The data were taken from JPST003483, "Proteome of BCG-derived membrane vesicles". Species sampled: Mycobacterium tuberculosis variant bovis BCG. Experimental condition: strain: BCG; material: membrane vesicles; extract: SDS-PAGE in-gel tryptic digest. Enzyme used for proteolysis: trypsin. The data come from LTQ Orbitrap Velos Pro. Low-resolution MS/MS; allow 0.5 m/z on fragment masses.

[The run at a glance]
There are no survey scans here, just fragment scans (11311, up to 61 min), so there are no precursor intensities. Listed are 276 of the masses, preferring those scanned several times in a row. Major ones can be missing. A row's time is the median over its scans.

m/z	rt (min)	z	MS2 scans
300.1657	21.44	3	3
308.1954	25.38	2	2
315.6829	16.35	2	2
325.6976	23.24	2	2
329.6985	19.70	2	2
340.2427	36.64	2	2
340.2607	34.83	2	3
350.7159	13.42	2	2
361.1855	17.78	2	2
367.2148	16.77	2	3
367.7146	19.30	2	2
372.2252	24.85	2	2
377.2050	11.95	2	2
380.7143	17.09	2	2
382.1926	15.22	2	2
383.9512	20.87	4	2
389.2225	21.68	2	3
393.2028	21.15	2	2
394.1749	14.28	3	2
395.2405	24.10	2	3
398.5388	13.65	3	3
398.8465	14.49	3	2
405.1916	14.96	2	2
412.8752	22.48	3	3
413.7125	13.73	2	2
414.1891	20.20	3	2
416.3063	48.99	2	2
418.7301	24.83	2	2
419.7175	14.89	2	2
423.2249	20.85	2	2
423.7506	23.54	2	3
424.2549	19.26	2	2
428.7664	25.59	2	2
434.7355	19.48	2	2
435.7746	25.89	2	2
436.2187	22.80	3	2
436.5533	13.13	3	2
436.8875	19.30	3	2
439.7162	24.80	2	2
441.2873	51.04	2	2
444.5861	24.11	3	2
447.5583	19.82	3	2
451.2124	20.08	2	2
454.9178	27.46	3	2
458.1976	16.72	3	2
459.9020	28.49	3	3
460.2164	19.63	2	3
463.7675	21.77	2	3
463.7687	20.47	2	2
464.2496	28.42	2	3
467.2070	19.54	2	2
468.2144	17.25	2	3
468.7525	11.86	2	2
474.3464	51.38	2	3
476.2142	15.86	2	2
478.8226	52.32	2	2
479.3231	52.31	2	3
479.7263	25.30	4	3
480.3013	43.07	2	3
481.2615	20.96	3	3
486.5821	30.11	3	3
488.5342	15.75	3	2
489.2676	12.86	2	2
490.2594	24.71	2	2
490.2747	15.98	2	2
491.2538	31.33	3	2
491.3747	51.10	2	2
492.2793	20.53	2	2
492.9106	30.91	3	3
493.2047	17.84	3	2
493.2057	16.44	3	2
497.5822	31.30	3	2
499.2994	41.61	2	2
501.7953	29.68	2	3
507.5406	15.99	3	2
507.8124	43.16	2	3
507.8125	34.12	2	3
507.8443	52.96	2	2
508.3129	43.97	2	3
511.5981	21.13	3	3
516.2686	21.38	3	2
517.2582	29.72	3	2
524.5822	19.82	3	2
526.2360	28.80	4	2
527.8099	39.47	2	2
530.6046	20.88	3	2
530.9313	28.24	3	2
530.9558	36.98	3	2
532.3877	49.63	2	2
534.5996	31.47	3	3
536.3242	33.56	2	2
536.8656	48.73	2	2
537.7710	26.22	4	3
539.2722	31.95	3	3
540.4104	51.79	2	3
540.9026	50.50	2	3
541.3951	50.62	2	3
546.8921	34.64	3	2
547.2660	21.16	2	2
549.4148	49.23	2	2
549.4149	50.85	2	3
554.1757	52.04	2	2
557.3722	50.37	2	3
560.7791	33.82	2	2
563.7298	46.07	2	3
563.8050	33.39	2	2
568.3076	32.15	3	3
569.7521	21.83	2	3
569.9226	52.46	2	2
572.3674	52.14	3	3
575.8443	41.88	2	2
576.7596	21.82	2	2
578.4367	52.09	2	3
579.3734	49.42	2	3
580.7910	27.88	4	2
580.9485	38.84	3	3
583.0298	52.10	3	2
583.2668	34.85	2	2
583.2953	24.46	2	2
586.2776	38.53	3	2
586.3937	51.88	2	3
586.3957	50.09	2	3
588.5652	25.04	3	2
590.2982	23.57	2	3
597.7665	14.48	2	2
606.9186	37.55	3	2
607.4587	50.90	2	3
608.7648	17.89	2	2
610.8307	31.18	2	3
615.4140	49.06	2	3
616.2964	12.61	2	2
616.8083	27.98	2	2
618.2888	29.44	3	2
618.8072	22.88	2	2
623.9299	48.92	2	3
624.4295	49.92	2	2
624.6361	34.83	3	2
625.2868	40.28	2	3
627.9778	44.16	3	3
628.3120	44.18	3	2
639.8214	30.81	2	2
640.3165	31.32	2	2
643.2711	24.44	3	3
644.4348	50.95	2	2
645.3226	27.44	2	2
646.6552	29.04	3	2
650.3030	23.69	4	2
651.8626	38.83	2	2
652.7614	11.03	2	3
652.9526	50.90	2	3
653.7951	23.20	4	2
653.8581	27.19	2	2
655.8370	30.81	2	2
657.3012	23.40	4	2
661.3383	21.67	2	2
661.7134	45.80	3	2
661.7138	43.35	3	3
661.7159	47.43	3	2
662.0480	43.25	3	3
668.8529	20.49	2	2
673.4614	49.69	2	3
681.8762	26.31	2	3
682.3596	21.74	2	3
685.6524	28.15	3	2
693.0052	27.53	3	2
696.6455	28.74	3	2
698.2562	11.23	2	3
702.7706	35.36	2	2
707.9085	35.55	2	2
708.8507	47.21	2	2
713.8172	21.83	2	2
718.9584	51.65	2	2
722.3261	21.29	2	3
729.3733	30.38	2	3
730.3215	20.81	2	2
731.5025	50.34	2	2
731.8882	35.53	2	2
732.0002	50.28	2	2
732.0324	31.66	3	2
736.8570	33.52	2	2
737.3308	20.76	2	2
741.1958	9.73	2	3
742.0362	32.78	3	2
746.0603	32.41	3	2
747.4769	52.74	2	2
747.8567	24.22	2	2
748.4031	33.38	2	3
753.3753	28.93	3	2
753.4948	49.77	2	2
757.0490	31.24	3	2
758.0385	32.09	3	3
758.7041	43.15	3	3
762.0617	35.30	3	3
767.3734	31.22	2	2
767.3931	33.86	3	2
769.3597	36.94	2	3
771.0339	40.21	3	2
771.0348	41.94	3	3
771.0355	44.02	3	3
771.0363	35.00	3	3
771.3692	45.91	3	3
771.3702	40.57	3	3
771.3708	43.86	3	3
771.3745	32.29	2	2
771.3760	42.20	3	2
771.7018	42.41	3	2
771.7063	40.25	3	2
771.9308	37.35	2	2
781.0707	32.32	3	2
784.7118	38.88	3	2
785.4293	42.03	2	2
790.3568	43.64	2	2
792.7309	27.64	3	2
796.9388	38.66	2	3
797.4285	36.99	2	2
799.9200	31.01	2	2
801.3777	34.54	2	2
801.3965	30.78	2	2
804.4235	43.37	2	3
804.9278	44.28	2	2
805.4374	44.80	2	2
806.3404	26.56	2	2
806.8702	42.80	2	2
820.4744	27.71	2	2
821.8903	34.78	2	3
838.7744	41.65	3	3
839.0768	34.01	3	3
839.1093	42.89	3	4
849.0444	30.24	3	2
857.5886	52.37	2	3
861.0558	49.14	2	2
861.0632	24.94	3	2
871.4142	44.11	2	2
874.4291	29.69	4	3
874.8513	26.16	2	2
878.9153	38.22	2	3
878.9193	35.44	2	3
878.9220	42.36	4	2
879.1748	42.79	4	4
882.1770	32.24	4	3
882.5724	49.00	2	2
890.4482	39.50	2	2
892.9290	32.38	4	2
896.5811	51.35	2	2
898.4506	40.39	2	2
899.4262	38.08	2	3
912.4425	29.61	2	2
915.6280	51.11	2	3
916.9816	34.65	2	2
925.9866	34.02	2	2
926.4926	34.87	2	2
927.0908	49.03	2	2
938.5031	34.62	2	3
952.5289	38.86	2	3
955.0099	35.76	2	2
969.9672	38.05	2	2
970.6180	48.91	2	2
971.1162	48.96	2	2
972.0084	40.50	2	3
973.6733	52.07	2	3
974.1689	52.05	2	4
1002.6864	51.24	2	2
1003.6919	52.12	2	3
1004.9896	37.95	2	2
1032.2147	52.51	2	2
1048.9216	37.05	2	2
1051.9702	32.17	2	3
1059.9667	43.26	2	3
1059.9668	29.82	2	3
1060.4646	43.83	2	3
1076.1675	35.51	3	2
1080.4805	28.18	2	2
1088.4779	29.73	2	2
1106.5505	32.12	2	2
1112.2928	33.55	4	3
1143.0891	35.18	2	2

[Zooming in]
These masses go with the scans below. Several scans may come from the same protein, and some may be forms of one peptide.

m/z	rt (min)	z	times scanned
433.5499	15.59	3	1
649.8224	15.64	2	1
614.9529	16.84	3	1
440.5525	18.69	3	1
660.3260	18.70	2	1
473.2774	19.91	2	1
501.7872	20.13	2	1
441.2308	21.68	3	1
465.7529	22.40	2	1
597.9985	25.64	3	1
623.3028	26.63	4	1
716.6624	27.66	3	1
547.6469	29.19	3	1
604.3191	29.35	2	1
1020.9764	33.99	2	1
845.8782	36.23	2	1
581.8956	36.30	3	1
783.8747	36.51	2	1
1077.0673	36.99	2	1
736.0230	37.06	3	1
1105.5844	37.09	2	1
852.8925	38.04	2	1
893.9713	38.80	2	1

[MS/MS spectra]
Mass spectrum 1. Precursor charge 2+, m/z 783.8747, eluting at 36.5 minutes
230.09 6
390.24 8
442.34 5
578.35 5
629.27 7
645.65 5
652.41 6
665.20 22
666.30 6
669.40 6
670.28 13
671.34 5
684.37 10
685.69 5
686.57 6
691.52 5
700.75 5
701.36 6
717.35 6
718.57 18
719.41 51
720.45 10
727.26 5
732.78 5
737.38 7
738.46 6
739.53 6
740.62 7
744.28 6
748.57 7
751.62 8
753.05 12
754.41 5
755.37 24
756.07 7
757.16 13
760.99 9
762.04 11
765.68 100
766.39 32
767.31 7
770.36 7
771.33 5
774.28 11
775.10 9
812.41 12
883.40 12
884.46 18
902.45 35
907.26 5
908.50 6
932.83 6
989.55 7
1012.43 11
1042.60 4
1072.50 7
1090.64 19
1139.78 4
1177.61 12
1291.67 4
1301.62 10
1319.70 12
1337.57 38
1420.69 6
Sequence: LGTGLIEAFSTSC(cam)PN
How sure: high
Next best: none
Protein: Ribonuclease E (rne, P71905)
Labelled peaks: 230.09 [y2], 390.24 [y3], 442.34 [b5], 578.35 [y5], 665.20 [y6], 684.37 [b7], 737.38 [b8-H2O], 755.37 [b8], 812.41 [y7], 883.40 [y8], 884.46 [b9-H2O], 902.45 [b9], 989.55 [b10], 1012.43 [y9], 1072.50 [b11-H2O], 1090.64 [b11], 1177.61 [b12], 1319.70 [b13-H2O], 1337.57 [b13]

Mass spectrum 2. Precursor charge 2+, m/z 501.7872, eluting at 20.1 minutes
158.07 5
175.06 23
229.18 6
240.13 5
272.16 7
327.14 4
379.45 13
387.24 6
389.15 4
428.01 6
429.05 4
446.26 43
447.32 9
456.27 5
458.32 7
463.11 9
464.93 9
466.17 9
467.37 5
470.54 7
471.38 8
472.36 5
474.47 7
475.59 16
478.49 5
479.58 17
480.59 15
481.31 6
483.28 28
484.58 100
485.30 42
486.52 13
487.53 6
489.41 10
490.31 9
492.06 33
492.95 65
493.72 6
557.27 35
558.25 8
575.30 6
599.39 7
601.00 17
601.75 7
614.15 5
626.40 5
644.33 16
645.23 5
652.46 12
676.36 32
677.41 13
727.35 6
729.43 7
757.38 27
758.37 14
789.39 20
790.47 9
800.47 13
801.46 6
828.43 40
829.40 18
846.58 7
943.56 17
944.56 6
Sequence: (cam)-RLTESLAR
How sure: medium
Next best: none
Protein: Ribonuclease E (rne, P71905), if the peptide is right
Labelled peaks: 158.07 [y1-NH3], 175.06 [y1], 229.18 [y2-NH3], 327.14 [b2], 446.26 [y4], 447.32 [y4+i], 492.95 [parent-H2O^2], 557.27 [b4], 575.30 [y5], 626.40 [b5-H2O], 644.33 [b5], 645.23 [b5+i], 676.36 [y6], 677.41 [y6+i], 729.43 [a6], 757.38 [b6], 758.37 [b6+i], 789.39 [y7], 790.47 [y7+i], 800.47 [a7], 828.43 [b7], 829.40 [b7+i]

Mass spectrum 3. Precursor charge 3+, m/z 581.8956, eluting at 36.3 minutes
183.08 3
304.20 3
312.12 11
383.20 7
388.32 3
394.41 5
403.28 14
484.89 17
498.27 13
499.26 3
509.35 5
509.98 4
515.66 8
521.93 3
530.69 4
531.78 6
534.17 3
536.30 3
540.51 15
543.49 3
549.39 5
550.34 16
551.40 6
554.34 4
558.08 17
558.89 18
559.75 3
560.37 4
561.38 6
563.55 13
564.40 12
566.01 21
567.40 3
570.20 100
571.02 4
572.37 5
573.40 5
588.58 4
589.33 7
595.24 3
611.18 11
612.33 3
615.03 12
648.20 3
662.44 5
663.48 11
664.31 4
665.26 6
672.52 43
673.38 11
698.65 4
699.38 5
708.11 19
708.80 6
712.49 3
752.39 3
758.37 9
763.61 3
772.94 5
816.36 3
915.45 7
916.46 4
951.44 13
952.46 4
Sequence: EAEADLFYSDFVER with an iron(III) ion in place of three protons (+52.911 Da); the site is not settled
How sure: fairly high
Next best: none
Protein: Possible protease IV SppA (Endopeptidase IV) (Signal peptide peptidase) (sppA, P95072)
Labelled peaks: 183.08 [b2-H2O], 304.20 [y2], 312.12 [b3-H2O], 383.20 [b4-H2O], 403.28 [y3], 540.51 [b9^2], 550.34 [y4], 551.40 [y4+i], 663.48 [y10-H2O^2], 665.26 [y5], 672.52 [y10^2], 708.11 [y11^2], 752.39 [y6], 915.45 [y7], 916.46 [y7+i]

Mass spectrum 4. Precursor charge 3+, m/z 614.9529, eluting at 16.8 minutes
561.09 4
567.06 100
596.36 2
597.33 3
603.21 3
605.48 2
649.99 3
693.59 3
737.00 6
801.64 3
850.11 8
Sequence: GSPESSGSQTSPDEKPPR
How sure: fairly high
Next best: none
Protein: Possible protease IV SppA (Endopeptidase IV) (Signal peptide peptidase) (sppA, P95072)
Labelled peaks: 567.06 [y16^3], 649.99 [y12^2], 693.59 [y13^2], 737.00 [y14^2], 801.64 [y15^2], 850.11 [y16^2]

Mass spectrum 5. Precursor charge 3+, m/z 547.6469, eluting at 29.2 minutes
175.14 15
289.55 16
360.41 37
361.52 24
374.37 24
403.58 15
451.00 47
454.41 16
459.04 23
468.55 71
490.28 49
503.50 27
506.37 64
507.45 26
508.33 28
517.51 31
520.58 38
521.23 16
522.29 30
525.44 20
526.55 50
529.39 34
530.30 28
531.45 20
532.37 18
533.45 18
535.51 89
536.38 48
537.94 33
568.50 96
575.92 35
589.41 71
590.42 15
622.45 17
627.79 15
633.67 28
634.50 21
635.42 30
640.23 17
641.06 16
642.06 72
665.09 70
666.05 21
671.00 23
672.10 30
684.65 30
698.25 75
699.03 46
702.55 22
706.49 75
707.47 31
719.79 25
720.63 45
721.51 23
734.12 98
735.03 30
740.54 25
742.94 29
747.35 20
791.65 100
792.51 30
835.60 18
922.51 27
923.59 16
Sequence: RRPPVLSEAEFLAR
How sure: high
Next best: none
Protein: Ribonuclease E (rne, P71905)
Labelled peaks: 175.14 [y1], 360.41 [b6^2], 468.55 [b8^2], 506.37 [y4], 568.50 [b10^2], 635.42 [y5], 642.06 [b11^2], 665.09 [y12^2], 698.25 [b12^2], 706.49 [y6], 707.47 [y6+i], 734.12 [b13^2], 742.94 [y13^2], 835.60 [y7], 922.51 [y8], 923.59 [y8+i]

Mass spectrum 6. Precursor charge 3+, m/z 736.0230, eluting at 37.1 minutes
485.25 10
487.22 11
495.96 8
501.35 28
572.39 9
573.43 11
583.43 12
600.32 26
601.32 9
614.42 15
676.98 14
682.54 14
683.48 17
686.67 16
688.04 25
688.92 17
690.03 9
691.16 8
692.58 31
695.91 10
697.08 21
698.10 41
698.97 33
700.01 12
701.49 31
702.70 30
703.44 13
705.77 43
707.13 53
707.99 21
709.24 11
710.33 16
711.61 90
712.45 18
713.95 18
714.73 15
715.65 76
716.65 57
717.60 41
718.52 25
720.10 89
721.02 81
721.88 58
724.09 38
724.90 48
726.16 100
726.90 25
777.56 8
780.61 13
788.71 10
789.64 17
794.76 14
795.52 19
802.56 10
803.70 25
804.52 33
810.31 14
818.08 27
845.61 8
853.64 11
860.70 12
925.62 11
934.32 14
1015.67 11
Sequence: GGPQFLPLGPSSAGGDTIAAALR with an iron(III) ion in place of three protons (+52.911 Da); the site is not settled
How sure: low
Next best: none
Protein: Possible protease IV SppA (Endopeptidase IV) (Signal peptide peptidase) (sppA, P95072), if the peptide is right
Labelled peaks: 487.22 [b5], 501.35 [y5], 600.32 [b6], 601.32 [b6+i], 614.42 [y6], 715.65 [y7], 853.64 [b18^2], 860.70 [y18^2], 934.32 [y19^2]

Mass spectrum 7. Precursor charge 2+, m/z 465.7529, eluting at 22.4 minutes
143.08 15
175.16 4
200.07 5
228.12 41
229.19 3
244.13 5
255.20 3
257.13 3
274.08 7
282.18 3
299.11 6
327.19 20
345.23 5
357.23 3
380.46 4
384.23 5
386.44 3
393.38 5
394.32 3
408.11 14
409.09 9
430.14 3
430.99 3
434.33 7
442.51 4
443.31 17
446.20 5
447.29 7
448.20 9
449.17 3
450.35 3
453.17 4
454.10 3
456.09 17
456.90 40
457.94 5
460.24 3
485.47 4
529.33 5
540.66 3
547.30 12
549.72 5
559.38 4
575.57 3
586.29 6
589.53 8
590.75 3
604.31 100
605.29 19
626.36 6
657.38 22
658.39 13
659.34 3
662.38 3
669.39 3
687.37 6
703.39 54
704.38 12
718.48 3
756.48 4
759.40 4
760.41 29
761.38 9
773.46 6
Sequence: (cam)-LGVGSDAVR
How sure: fairly high
Next best: none
Protein: Possible protease IV SppA (Endopeptidase IV) (Signal peptide peptidase) (sppA, P95072)
Labelled peaks: 143.08 [a1], 175.16 [y1], 200.07 [a2], 228.12 [b2], 257.13 [y2-NH3], 327.19 [b3], 345.23 [y3], 384.23 [b4], 443.31 [a5 or y4-NH3], 453.17 [b5-H2O], 456.90 [parent-H2O^2], 460.24 [y4], 529.33 [y5-H2O], 547.30 [y5], 604.31 [y6], 605.29 [y6+i], 657.38 [b7], 703.39 [y7], 704.38 [y7+i], 756.48 [b8], 760.41 [y8], 761.38 [y8+i]

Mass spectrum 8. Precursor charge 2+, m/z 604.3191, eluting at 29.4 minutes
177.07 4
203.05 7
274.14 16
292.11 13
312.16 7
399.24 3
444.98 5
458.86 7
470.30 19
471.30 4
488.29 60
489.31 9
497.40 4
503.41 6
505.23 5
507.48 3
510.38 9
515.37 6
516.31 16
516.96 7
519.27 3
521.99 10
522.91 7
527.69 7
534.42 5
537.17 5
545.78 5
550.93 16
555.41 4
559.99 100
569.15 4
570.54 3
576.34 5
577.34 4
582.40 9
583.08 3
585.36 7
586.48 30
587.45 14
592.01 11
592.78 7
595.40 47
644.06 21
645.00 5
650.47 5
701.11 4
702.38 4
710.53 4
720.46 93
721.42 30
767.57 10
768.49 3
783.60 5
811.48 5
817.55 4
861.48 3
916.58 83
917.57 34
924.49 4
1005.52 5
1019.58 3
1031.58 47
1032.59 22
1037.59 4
Sequence: GILLHADPVDSA
How sure: high
Next best: none
Protein: Ribonuclease E (rne, P71905)
Labelled peaks: 177.07 [y2], 274.14 [y3-H2O], 292.11 [y3], 470.30 [y5-H2O], 471.30 [y5-H2O+i], 488.29 [y5], 489.31 [y5+i], 510.38 [y10-H2O^2], 516.31 [b5-H2O or b10^2], 519.27 [y10^2], 534.42 [b5], 559.99 [b11^2], 585.36 [y6-H2O], 595.40 [parent-H2O^2], 702.38 [b7-H2O], 720.46 [b7], 721.42 [b7+i], 811.48 [y8], 817.55 [b8], 916.58 [b9], 917.57 [b9+i], 924.49 [y9], 1019.58 [y10-H2O], 1031.58 [b10], 1032.59 [b10+i], 1037.59 [y10]

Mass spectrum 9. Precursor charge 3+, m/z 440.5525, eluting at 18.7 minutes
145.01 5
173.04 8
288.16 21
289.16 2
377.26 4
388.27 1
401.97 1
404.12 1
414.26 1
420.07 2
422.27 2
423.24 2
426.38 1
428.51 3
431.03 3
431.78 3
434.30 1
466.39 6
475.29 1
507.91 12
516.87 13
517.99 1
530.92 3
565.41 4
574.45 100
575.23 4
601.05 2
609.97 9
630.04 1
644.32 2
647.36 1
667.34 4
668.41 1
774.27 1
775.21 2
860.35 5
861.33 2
Sequence: TASEGVKEDDIR
How sure: high
Next best: none
Protein: Ribonuclease E (rne, P71905)
Labelled peaks: 145.01 [a2], 173.04 [b2], 288.16 [y2], 466.39 [y8^2], 507.91 [b10-H2O^2], 516.87 [b10^2], 530.92 [y9^2], 574.45 [y10^2], 609.97 [y11^2]

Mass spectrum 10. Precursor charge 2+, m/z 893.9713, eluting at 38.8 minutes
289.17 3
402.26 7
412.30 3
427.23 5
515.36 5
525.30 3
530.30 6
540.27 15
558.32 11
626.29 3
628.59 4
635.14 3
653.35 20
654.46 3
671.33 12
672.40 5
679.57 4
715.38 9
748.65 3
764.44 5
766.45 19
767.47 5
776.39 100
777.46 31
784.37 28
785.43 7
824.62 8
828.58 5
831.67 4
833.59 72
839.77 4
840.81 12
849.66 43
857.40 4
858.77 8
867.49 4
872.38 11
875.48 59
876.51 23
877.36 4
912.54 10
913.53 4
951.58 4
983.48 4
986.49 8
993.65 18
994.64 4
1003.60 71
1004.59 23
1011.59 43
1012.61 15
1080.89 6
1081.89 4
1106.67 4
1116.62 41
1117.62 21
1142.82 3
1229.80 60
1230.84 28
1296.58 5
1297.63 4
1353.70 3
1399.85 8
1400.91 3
Sequence: SGDGAGILIQVPDEFLR
How sure: high
Next best: none
Protein: Glutamate synthase [NADPH] large chain (gltB, P96218)
Labelled peaks: 289.17 [a4], 427.23 [b6-H2O], 530.30 [a7], 540.27 [b7-H2O], 558.32 [b7], 653.35 [b8-H2O], 654.46 [b8-H2O+i], 671.33 [b8], 672.40 [b8+i], 764.44 [y14^2], 766.45 [b9-H2O], 767.47 [b9-H2O+i], 776.39 [y6], 777.46 [y6+i], 784.37 [b9], 785.43 [b9+i], 857.40 [y7-H2O], 875.48 [y7], 876.51 [y7+i], 912.54 [b10], 913.53 [b10+i], 986.49 [y8-NH3], 993.65 [b11-H2O], 1003.60 [y8], 1004.59 [y8+i], 1011.59 [b11], 1012.61 [b11+i], 1116.62 [y9], 1117.62 [y9+i], 1229.80 [y10], 1230.84 [y10+i], 1399.85 [y12], 1400.91 [y12+i]

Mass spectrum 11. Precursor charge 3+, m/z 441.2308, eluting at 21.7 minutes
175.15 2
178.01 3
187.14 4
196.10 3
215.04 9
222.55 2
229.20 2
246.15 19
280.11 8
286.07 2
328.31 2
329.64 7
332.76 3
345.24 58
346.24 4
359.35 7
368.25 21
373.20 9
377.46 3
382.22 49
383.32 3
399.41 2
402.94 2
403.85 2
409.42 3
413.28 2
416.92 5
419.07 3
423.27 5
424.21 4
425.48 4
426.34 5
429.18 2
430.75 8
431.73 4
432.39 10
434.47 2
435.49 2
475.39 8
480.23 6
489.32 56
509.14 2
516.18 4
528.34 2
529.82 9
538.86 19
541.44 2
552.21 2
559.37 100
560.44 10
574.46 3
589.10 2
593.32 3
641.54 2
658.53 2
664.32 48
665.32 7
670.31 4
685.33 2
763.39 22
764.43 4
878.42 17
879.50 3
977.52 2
Sequence: KM(ox)TTDAVDVVAR
How sure: high
Next best: none
Protein: Possible protease IV SppA (Endopeptidase IV) (Signal peptide peptidase) (sppA, P95072)
Labelled peaks: 175.15 [y1], 246.15 [y2], 280.11 [y5^2], 329.64 [y6^2], 332.76 [b6^2], 345.24 [y3], 373.20 [b7-H2O^2], 382.22 [b7^2], 426.34 [y4-H2O], 430.75 [b8-H2O^2], 489.32 [b9^2], 529.82 [b10-H2O^2], 538.86 [b10^2], 559.37 [y5], 560.44 [y5+i], 574.46 [b11^2], 593.32 [b5], 664.32 [b6], 665.32 [b6+i], 763.39 [b7], 764.43 [b7+i], 878.42 [b8], 879.50 [b8+i], 977.52 [b9]

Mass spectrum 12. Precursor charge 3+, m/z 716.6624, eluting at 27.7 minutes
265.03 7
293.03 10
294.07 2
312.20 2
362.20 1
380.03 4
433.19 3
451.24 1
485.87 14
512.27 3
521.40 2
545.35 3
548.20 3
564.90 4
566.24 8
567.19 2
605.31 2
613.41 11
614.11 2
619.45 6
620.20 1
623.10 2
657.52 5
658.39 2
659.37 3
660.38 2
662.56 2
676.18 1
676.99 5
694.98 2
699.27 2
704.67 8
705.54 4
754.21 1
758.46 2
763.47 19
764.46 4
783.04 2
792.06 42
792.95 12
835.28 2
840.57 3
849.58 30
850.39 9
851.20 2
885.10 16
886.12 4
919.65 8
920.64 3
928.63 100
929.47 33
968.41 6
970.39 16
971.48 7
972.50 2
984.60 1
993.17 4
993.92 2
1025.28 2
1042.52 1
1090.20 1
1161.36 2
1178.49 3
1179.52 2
Sequence: YESADGPDGQSAPDVFTVHR
How sure: high
Next best: none
Protein: Ribonuclease E (rne, P71905)
Labelled peaks: 265.03 [a2], 293.03 [b2], 380.03 [b3], 433.19 [b4-H2O], 485.87 [y8^2], 512.27 [y4], 545.35 [b11-H2O^2], 548.20 [b5-H2O], 564.90 [y10^2], 566.24 [b5], 567.19 [b5+i], 613.41 [y18-H2O^3], 657.52 [y12^2], 659.37 [y5], 763.47 [y14^2], 792.06 [y15^2], 849.58 [y16^2], 885.10 [y17^2], 919.65 [y18-H2O^2], 928.63 [y18^2], 970.39 [y8], 971.48 [y8+i], 993.17 [y19^2], 1178.49 [b12], 1179.52 [b12+i]

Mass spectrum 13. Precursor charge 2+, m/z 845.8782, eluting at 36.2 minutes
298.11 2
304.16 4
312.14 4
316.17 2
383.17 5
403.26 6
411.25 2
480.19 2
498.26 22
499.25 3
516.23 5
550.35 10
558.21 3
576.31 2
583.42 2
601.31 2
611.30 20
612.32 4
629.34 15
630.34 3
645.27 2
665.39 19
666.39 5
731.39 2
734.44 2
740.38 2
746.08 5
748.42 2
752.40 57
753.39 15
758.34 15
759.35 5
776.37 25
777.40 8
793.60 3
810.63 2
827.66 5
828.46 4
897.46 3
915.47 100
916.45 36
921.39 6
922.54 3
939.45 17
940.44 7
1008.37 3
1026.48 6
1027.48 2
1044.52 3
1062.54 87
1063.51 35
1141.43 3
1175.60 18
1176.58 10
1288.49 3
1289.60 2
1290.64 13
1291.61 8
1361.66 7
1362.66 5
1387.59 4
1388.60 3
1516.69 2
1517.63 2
Compared with scan 3, this peptide measures about 52.92 Da lighter. Shared peaks include that scan's y2, y3, y4, y5, y6 and y7.
Sequence: EAEADLFYSDFVER
How sure: high
Next best: none
Protein: Possible protease IV SppA (Endopeptidase IV) (Signal peptide peptidase) (sppA, P95072)
Labelled peaks: 304.16 [y2], 312.14 [b3-H2O], 383.17 [b4-H2O], 403.26 [y3], 498.26 [b5-H2O], 516.23 [b5], 550.35 [y4], 601.31 [a6], 611.30 [b6-H2O], 629.34 [b6], 630.34 [b6+i], 665.39 [y5], 666.39 [y5+i], 734.44 [y6-H2O], 746.08 [y12^2], 748.42 [a7], 752.40 [y6], 753.39 [y6+i], 758.34 [b7-H2O], 759.35 [b7-H2O+i], 776.37 [b7], 777.40 [b7+i], 897.46 [y7-H2O], 915.47 [y7], 916.45 [y7+i], 921.39 [b8-H2O], 922.54 [b8-H2O+i], 939.45 [b8], 940.44 [b8+i], 1026.48 [b9], 1027.48 [b9+i], 1044.52 [y8-H2O], 1062.54 [y8], 1063.51 [y8+i], 1141.43 [b10], 1175.60 [y9], 1176.58 [y9+i], 1288.49 [b11], 1289.60 [b11+i], 1290.64 [y10], 1291.61 [y10+i], 1361.66 [y11], 1362.66 [y11+i], 1387.59 [b12], 1388.60 [b12+i], 1516.69 [b13], 1517.63 [b13+i]

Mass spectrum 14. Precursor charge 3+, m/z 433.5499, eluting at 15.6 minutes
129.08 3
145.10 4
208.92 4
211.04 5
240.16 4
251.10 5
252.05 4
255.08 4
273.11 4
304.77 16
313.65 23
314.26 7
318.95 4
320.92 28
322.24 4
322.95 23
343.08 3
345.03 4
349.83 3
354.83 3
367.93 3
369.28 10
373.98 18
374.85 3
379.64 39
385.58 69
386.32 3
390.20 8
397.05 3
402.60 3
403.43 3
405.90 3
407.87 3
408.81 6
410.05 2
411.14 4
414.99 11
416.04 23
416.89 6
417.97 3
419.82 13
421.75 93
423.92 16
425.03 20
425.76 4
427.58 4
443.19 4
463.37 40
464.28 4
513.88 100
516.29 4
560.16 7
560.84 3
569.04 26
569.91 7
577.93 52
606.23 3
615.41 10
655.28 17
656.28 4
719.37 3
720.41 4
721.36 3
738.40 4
Sequence: GSQTSPDEKPPR
How sure: high
Next best: none
Protein: Possible protease IV SppA (Endopeptidase IV) (Signal peptide peptidase) (sppA, P95072)
Labelled peaks: 145.10 [b2], 273.11 [b3], 313.65 [y5^2], 369.28 [y3], 373.98 [b4], 374.85 [b4+i], 385.58 [y10^3], 414.99 [y11^3], 419.82 [y7^2], 443.19 [b5-H2O], 463.37 [y8^2], 513.88 [y9^2], 577.93 [y10^2], 655.28 [b7-H2O], 656.28 [b7-H2O+i]

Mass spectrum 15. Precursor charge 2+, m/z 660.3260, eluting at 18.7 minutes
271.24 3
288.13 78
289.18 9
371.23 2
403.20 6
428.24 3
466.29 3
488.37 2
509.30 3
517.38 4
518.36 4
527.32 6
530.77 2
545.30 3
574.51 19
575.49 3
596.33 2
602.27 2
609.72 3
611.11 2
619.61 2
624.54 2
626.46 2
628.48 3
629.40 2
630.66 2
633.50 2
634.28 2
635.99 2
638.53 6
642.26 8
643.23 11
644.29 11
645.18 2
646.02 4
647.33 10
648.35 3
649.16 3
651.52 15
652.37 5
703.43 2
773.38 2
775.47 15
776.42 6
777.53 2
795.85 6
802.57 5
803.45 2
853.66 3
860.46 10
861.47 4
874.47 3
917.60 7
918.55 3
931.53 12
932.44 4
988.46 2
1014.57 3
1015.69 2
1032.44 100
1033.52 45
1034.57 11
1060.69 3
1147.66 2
Same neutral mass as scan 9, at another charge and at about the same time. Shared peaks include scan 9's y2, y8^2, y9^2 and y10^2.
Sequence: TASEGVKEDDIR
How sure: high
Next best: none
Protein: Ribonuclease E (rne, P71905)
Labelled peaks: 271.24 [y2-NH3], 288.13 [y2], 371.23 [b4-H2O], 403.20 [y3], 428.24 [b5-H2O], 466.29 [y8^2], 518.36 [y4], 527.32 [b6-H2O], 530.77 [y9^2], 545.30 [b6], 574.51 [y10^2], 647.33 [y5], 648.35 [y5+i], 651.52 [parent-H2O^2], 775.47 [y6], 776.42 [y6+i], 802.57 [b8], 803.45 [b8+i], 874.47 [y7], 917.60 [b9], 918.55 [b9+i], 931.53 [y8], 932.44 [y8+i], 1014.57 [b10-H2O], 1015.69 [b10-H2O+i], 1032.44 [b10], 1033.52 [b10+i], 1060.69 [y9]

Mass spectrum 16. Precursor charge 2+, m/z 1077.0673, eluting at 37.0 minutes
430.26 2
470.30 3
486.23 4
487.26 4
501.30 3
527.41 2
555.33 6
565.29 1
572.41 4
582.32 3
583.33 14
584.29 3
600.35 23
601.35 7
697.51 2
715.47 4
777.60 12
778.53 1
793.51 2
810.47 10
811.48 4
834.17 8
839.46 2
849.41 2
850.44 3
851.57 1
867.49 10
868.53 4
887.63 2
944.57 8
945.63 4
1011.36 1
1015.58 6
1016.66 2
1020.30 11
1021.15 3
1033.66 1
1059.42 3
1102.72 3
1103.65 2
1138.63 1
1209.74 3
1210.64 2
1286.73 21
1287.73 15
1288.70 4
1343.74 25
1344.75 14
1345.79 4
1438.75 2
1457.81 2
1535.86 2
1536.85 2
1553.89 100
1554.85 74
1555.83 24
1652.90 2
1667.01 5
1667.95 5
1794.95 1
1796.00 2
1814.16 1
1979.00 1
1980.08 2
Sequence: GGPQFLPLGPSSAGGDTIAAALR
How sure: high
Next best: none
Protein: Possible protease IV SppA (Endopeptidase IV) (Signal peptide peptidase) (sppA, P95072)
Labelled peaks: 430.26 [y4], 470.30 [b5-NH3], 487.26 [b5], 501.30 [y5], 572.41 [a6], 582.32 [b6-H2O], 583.33 [b6-NH3], 584.29 [b6-NH3+i], 600.35 [b6], 601.35 [b6+i], 715.47 [y7], 777.60 [y17^2], 793.51 [b8-NH3], 810.47 [b8], 811.48 [b8+i], 834.17 [y18^2], 839.46 [a9], 849.41 [b9-H2O], 850.44 [b9-NH3], 851.57 [b9-NH3+i], 867.49 [b9], 868.53 [b9+i], 887.63 [y9], 944.57 [y10], 945.63 [y10+i], 1015.58 [y11], 1016.66 [y11+i], 1020.30 [y21^2], 1033.66 [b11-H2O], 1102.72 [y12], 1103.65 [y12+i], 1138.63 [b12], 1209.74 [b13], 1210.64 [b13+i], 1286.73 [y14], 1287.73 [y14+i], 1343.74 [y15], 1344.75 [y15+i], 1535.86 [y17-H2O], 1553.89 [y17], 1554.85 [y17+i], 1652.90 [b18], 1667.01 [y18], 1667.95 [y18+i], 1794.95 [b20], 1796.00 [y19-H2O], 1979.00 [b22], 1980.08 [b22+i]

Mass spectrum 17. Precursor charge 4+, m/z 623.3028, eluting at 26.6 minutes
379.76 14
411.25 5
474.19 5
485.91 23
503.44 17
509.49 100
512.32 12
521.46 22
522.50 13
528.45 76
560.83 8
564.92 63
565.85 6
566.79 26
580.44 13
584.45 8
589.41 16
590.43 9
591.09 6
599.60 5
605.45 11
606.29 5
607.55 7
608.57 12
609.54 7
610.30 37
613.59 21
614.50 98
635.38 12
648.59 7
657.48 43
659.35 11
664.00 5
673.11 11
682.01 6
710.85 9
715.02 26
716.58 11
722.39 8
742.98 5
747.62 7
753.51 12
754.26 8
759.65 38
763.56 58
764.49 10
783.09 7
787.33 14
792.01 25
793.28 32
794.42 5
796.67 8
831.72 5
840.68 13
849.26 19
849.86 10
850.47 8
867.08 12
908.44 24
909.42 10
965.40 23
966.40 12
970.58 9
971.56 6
Relative to scan 12, this peptide measures about 342.22 Da heavier. Shared peaks include that scan's y5, y8, y8^2, y10^2, y12^2, y14^2, y15^2 and y16^2. Moved by the same mass: that scan's b2 to 635.38 (b5 here), b3 to 722.39 (b6 here), b5 to 908.44 (b8 here).
Sequence: LTKYESADGPDGQSAPDVFTVHR
How sure: high
Next best: none
Protein: Ribonuclease E (rne, P71905)
Labelled peaks: 379.76 [y6^2], 411.25 [y3], 485.91 [y8^2], 509.49 [y14^3], 512.32 [y4], 521.46 [y9^2], 528.45 [y15^3], 564.92 [y10^2], 566.79 [y16^3], 580.44 [b11-H2O^2], 589.41 [b11^2], 635.38 [b5], 657.48 [y12^2], 659.35 [y5], 682.01 [b13^2], 715.02 [y13^2], 722.39 [b6], 759.65 [y21^3], 763.56 [y14^2], 792.01 [y15^2], 793.28 [b7 or y22^3], 849.26 [y16^2], 867.08 [b17^2], 908.44 [b8], 909.42 [b8+i], 965.40 [b9], 966.40 [b9+i], 970.58 [y8], 971.56 [y8+i]

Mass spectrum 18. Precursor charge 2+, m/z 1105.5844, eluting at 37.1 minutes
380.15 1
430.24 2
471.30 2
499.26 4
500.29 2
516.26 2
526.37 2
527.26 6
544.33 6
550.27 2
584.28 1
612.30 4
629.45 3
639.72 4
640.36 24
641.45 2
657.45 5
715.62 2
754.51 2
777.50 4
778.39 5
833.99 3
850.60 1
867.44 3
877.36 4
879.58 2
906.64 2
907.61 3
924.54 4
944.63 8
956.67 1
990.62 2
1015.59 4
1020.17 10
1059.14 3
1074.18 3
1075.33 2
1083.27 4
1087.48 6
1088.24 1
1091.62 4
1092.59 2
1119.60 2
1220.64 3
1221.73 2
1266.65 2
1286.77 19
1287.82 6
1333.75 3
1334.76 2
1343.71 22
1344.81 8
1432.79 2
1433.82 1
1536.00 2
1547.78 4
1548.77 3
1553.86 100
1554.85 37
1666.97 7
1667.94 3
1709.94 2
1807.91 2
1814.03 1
Sequence: (cam)-GGPQFLPLGPSSAGGDTIAAALR
How sure: low
Next best: none
Protein: Possible protease IV SppA (Endopeptidase IV) (Signal peptide peptidase) (sppA, P95072), if the peptide is right
Labelled peaks: 516.26 [a5], 527.26 [b5-NH3], 544.33 [b5], 629.45 [a6], 640.36 [b6-NH3], 641.45 [b6-NH3+i], 657.45 [b6], 715.62 [y7], 777.50 [y17^2], 833.99 [y18^2], 867.44 [b8], 906.64 [b9-H2O], 924.54 [b9], 944.63 [y10], 1015.59 [y11], 1020.17 [y21^2], 1091.62 [b11-NH3], 1092.59 [b11-NH3+i], 1286.77 [y14], 1287.82 [y14+i], 1343.71 [y15], 1344.81 [y15+i], 1553.86 [y17], 1554.85 [y17+i], 1666.97 [y18], 1667.94 [y18+i], 1709.94 [b18]

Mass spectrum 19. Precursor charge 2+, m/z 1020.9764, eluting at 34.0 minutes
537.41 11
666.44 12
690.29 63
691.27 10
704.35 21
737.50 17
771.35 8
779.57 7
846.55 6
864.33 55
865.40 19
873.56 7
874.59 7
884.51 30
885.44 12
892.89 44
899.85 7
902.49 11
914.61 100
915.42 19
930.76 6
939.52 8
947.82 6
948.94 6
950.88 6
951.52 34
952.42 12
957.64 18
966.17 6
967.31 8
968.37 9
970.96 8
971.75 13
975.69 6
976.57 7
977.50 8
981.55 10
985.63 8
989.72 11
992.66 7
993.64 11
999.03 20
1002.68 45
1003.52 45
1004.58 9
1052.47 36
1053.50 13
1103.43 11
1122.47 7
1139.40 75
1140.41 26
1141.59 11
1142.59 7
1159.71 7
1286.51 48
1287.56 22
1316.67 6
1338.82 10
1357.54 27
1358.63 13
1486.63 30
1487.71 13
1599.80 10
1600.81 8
Compared with scan 1, this peptide measures about 474.20 Da heavier. Recurring here: scan 1's b9. Moved by the same mass: that scan's y3 to 864.33 (y7 here), y5 to 1052.47 (y9 here), y6 to 1139.40 (y10 here), y7 to 1286.51 (y11 here), y8 to 1357.54 (y12 here).
Sequence: LGTGLIEAFSTSC(pam)PNC(cam)SGR
How sure: fairly high
Next best: none
Protein: Ribonuclease E (rne, P71905)
Labelled peaks: 537.41 [b6-H2O], 666.44 [b7-H2O], 690.29 [y6], 691.27 [y6+i], 737.50 [b8-H2O], 864.33 [y7], 865.40 [y7+i], 874.59 [a9], 884.51 [b9-H2O], 885.44 [b9-H2O+i], 902.49 [b9], 951.52 [y8], 952.42 [y8+i], 1052.47 [y9], 1053.50 [y9+i], 1122.47 [y10-NH3], 1139.40 [y10], 1140.41 [y10+i], 1159.71 [b12-H2O], 1286.51 [y11], 1287.56 [y11+i], 1357.54 [y12], 1358.63 [y12+i], 1486.63 [y13], 1487.71 [y13+i], 1599.80 [y14], 1600.81 [y14+i]

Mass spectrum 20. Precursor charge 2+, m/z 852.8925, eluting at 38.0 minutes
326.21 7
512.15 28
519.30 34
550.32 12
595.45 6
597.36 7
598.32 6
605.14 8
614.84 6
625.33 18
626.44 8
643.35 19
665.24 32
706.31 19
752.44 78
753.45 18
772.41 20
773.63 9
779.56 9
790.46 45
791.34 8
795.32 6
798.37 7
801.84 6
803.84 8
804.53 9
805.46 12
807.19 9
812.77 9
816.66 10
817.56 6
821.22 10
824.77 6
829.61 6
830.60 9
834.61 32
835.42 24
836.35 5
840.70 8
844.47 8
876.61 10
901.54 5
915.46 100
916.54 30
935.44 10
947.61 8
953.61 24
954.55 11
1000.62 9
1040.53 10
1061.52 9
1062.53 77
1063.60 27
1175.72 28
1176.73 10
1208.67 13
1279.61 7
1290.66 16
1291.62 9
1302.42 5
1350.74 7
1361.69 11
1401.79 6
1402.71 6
Sequence: EAE(me)ADLFYSDFVER
How sure: low
Next best: E(me)AEADLFYSDFVER [low]
The site of the modification is ambiguous.
Protein: Possible protease IV SppA (Endopeptidase IV) (Signal peptide peptidase) (sppA, P95072)
Labelled peaks (first sequence): 326.21 [b3-H2O], 512.15 [b5-H2O], 550.32 [y4], 625.33 [b6-H2O], 626.44 [b6-H2O+i], 643.35 [b6], 665.24 [y5], 752.44 [y6], 753.45 [y6+i], 772.41 [b7-H2O], 779.56 [y13-H2O^2], 790.46 [b7], 791.34 [b7+i], 915.46 [y7], 916.54 [y7+i], 935.44 [b8-H2O], 953.61 [b8], 954.55 [b8+i], 1040.53 [b9], 1062.53 [y8], 1063.60 [y8+i], 1175.72 [y9], 1176.73 [y9+i], 1290.66 [y10], 1291.62 [y10+i], 1361.69 [y11], 1401.79 [b12], 1402.71 [b12+i]

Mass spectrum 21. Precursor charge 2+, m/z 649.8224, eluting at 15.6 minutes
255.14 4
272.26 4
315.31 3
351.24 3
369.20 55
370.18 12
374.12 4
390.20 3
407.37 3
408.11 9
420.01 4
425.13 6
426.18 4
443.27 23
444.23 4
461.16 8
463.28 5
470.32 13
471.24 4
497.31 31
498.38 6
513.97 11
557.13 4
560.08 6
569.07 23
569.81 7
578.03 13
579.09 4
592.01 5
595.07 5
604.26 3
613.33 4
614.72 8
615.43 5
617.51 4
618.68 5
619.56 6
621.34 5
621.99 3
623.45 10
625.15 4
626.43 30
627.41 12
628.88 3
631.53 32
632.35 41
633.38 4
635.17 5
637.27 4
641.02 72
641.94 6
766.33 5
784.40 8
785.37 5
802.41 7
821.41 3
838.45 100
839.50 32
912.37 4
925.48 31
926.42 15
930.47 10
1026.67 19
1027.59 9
Same neutral mass as scan 14, at another charge and at about the same time. Shared peaks include that scan's b4, y3, y8^2, y9^2 and y10^2.
Sequence: GSQTSPDEKPPR
How sure: high
Next best: none
Protein: Possible protease IV SppA (Endopeptidase IV) (Signal peptide peptidase) (sppA, P95072)
Labelled peaks: 272.26 [y2], 351.24 [y3-H2O], 369.20 [y3], 370.18 [y3+i], 374.12 [b4], 443.27 [b5-H2O], 461.16 [b5], 463.28 [y8^2], 497.31 [y4], 498.38 [y4+i], 513.97 [y9^2], 578.03 [y10^2], 621.34 [y11^2], 626.43 [y5], 627.41 [y5+i], 641.02 [parent-H2O^2], 784.40 [b8-H2O], 802.41 [b8], 821.41 [y7-NH3], 838.45 [y7], 839.50 [y7+i], 912.37 [b9-H2O], 925.48 [y8], 926.42 [y8+i], 930.47 [b9], 1026.67 [y9], 1027.59 [y9+i]

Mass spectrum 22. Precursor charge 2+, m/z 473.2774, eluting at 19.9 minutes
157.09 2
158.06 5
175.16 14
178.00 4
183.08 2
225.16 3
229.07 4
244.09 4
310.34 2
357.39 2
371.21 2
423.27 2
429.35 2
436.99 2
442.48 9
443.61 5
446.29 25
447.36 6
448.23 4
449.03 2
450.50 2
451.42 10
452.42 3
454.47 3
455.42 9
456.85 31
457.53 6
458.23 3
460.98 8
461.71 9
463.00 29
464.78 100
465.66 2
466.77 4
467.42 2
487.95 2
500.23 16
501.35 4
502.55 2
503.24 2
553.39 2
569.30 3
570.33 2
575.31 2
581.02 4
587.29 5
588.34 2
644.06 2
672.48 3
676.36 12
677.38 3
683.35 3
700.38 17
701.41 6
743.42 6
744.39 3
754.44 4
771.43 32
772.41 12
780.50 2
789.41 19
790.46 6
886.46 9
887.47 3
Sequence: RLTESLAR
How sure: high
Next best: none
Protein: Ribonuclease E (rne, P71905)
Labelled peaks: 157.09 [y1-H2O], 158.06 [y1-NH3], 175.16 [y1], 229.07 [y2-NH3], 371.21 [b3], 446.29 [y4], 447.36 [y4+i], 500.23 [b4], 501.35 [b4+i], 569.30 [b5-H2O], 575.31 [y5], 587.29 [b5], 588.34 [b5+i], 676.36 [y6], 677.38 [y6+i], 683.35 [b6-NH3], 700.38 [b6], 701.41 [b6+i], 743.42 [a7], 754.44 [b7-NH3], 771.43 [b7], 789.41 [y7], 790.46 [y7+i]

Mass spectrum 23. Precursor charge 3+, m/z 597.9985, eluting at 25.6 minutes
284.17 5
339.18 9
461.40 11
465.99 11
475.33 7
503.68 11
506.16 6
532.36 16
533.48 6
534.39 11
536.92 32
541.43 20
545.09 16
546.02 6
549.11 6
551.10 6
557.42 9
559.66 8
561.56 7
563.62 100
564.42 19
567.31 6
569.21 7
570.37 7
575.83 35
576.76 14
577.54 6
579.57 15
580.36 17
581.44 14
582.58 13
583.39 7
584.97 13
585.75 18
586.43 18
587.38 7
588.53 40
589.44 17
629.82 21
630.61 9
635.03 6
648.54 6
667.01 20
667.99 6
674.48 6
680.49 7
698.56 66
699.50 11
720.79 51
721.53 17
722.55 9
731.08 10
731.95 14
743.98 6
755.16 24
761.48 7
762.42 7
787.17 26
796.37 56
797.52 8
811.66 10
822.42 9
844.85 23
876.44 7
Relative to scan 8, this peptide measures about 584.35 Da heavier. Recurring here: that scan's b5. Moved by the same mass, divided by the ion's charge: that scan's y2 to 761.48 (y8 here), y3 to 876.44 (y9 here), y10^2 to 811.66 (y16^2 here).
Sequence: GILLHADPVDSAAATGRK
How sure: high
Next best: none
Protein: Ribonuclease E (rne, P71905)
Labelled peaks: 284.17 [b3], 461.40 [y4], 532.36 [y5], 533.48 [y5+i], 534.39 [b5], 536.92 [y11^2], 586.43 [b12-H2O^2 or y6-NH3], 629.82 [y13^2], 674.48 [y7], 698.56 [y14^2], 755.16 [y15^2], 761.48 [y8], 811.66 [y16^2], 876.44 [y9]

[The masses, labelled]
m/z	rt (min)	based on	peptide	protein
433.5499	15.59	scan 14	GSQTSPDEKPPR	sppA
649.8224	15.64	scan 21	GSQTSPDEKPPR	sppA
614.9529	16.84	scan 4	GSPESSGSQTSPDEKPPR	sppA
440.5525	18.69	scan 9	TASEGVKEDDIR	rne
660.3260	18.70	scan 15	TASEGVKEDDIR	rne
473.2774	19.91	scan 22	RLTESLAR	rne
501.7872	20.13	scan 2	(cam)-RLTESLAR (uncertain)	rne, if the peptide is right
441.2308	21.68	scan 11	KM(ox)TTDAVDVVAR	sppA
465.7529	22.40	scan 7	(cam)-LGVGSDAVR	sppA
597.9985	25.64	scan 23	GILLHADPVDSAAATGRK	rne
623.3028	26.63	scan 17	LTKYESADGPDGQSAPDVFTVHR	rne
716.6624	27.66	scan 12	YESADGPDGQSAPDVFTVHR	rne
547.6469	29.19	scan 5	RRPPVLSEAEFLAR	rne
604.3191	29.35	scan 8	GILLHADPVDSA	rne
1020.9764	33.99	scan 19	LGTGLIEAFSTSC(pam)PNC(cam)SGR	rne
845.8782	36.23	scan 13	EAEADLFYSDFVER	sppA
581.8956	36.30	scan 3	EAEADLFYSDFVER and an iron(III) ion in place of three protons (+52.911 Da), position not fixed by the fragments	sppA
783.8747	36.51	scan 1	LGTGLIEAFSTSC(cam)PN	rne
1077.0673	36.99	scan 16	GGPQFLPLGPSSAGGDTIAAALR	sppA
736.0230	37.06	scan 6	GGPQFLPLGPSSAGGDTIAAALR with an iron(III) ion in place of three protons (+52.911 Da) (unlocalised) (only a guess)	sppA, if the peptide is right
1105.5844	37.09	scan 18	(cam)-GGPQFLPLGPSSAGGDTIAAALR (only a guess)	sppA, if the peptide is right
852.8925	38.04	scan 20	EAE(me)ADLFYSDFVER (site uncertain)	sppA
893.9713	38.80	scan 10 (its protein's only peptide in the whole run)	SGDGAGILIQVPDEFLR	gltB (rests on one peptide)

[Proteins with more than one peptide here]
- Scans 1, 5, 8, 9, 12, 15, 17, 19, 22 and 23: 9 peptides of Ribonuclease E (rne, P71905). These scans cover residues 312-325, 502-513, 592-614, 707-714 and 737-773 of its 953 residues. Scan 2 may belong here too.
- Scans 3, 4, 7, 11, 13, 14, 16, 20 and 21: 6 peptides of Possible protease IV SppA (Endopeptidase IV) (Signal peptide peptidase) (sppA, P95072). These scans cover residues 285-302, 346-368, 459-467, 490-503 and 509-520 of its 623 residues. Scans 6 and 18 may belong here too.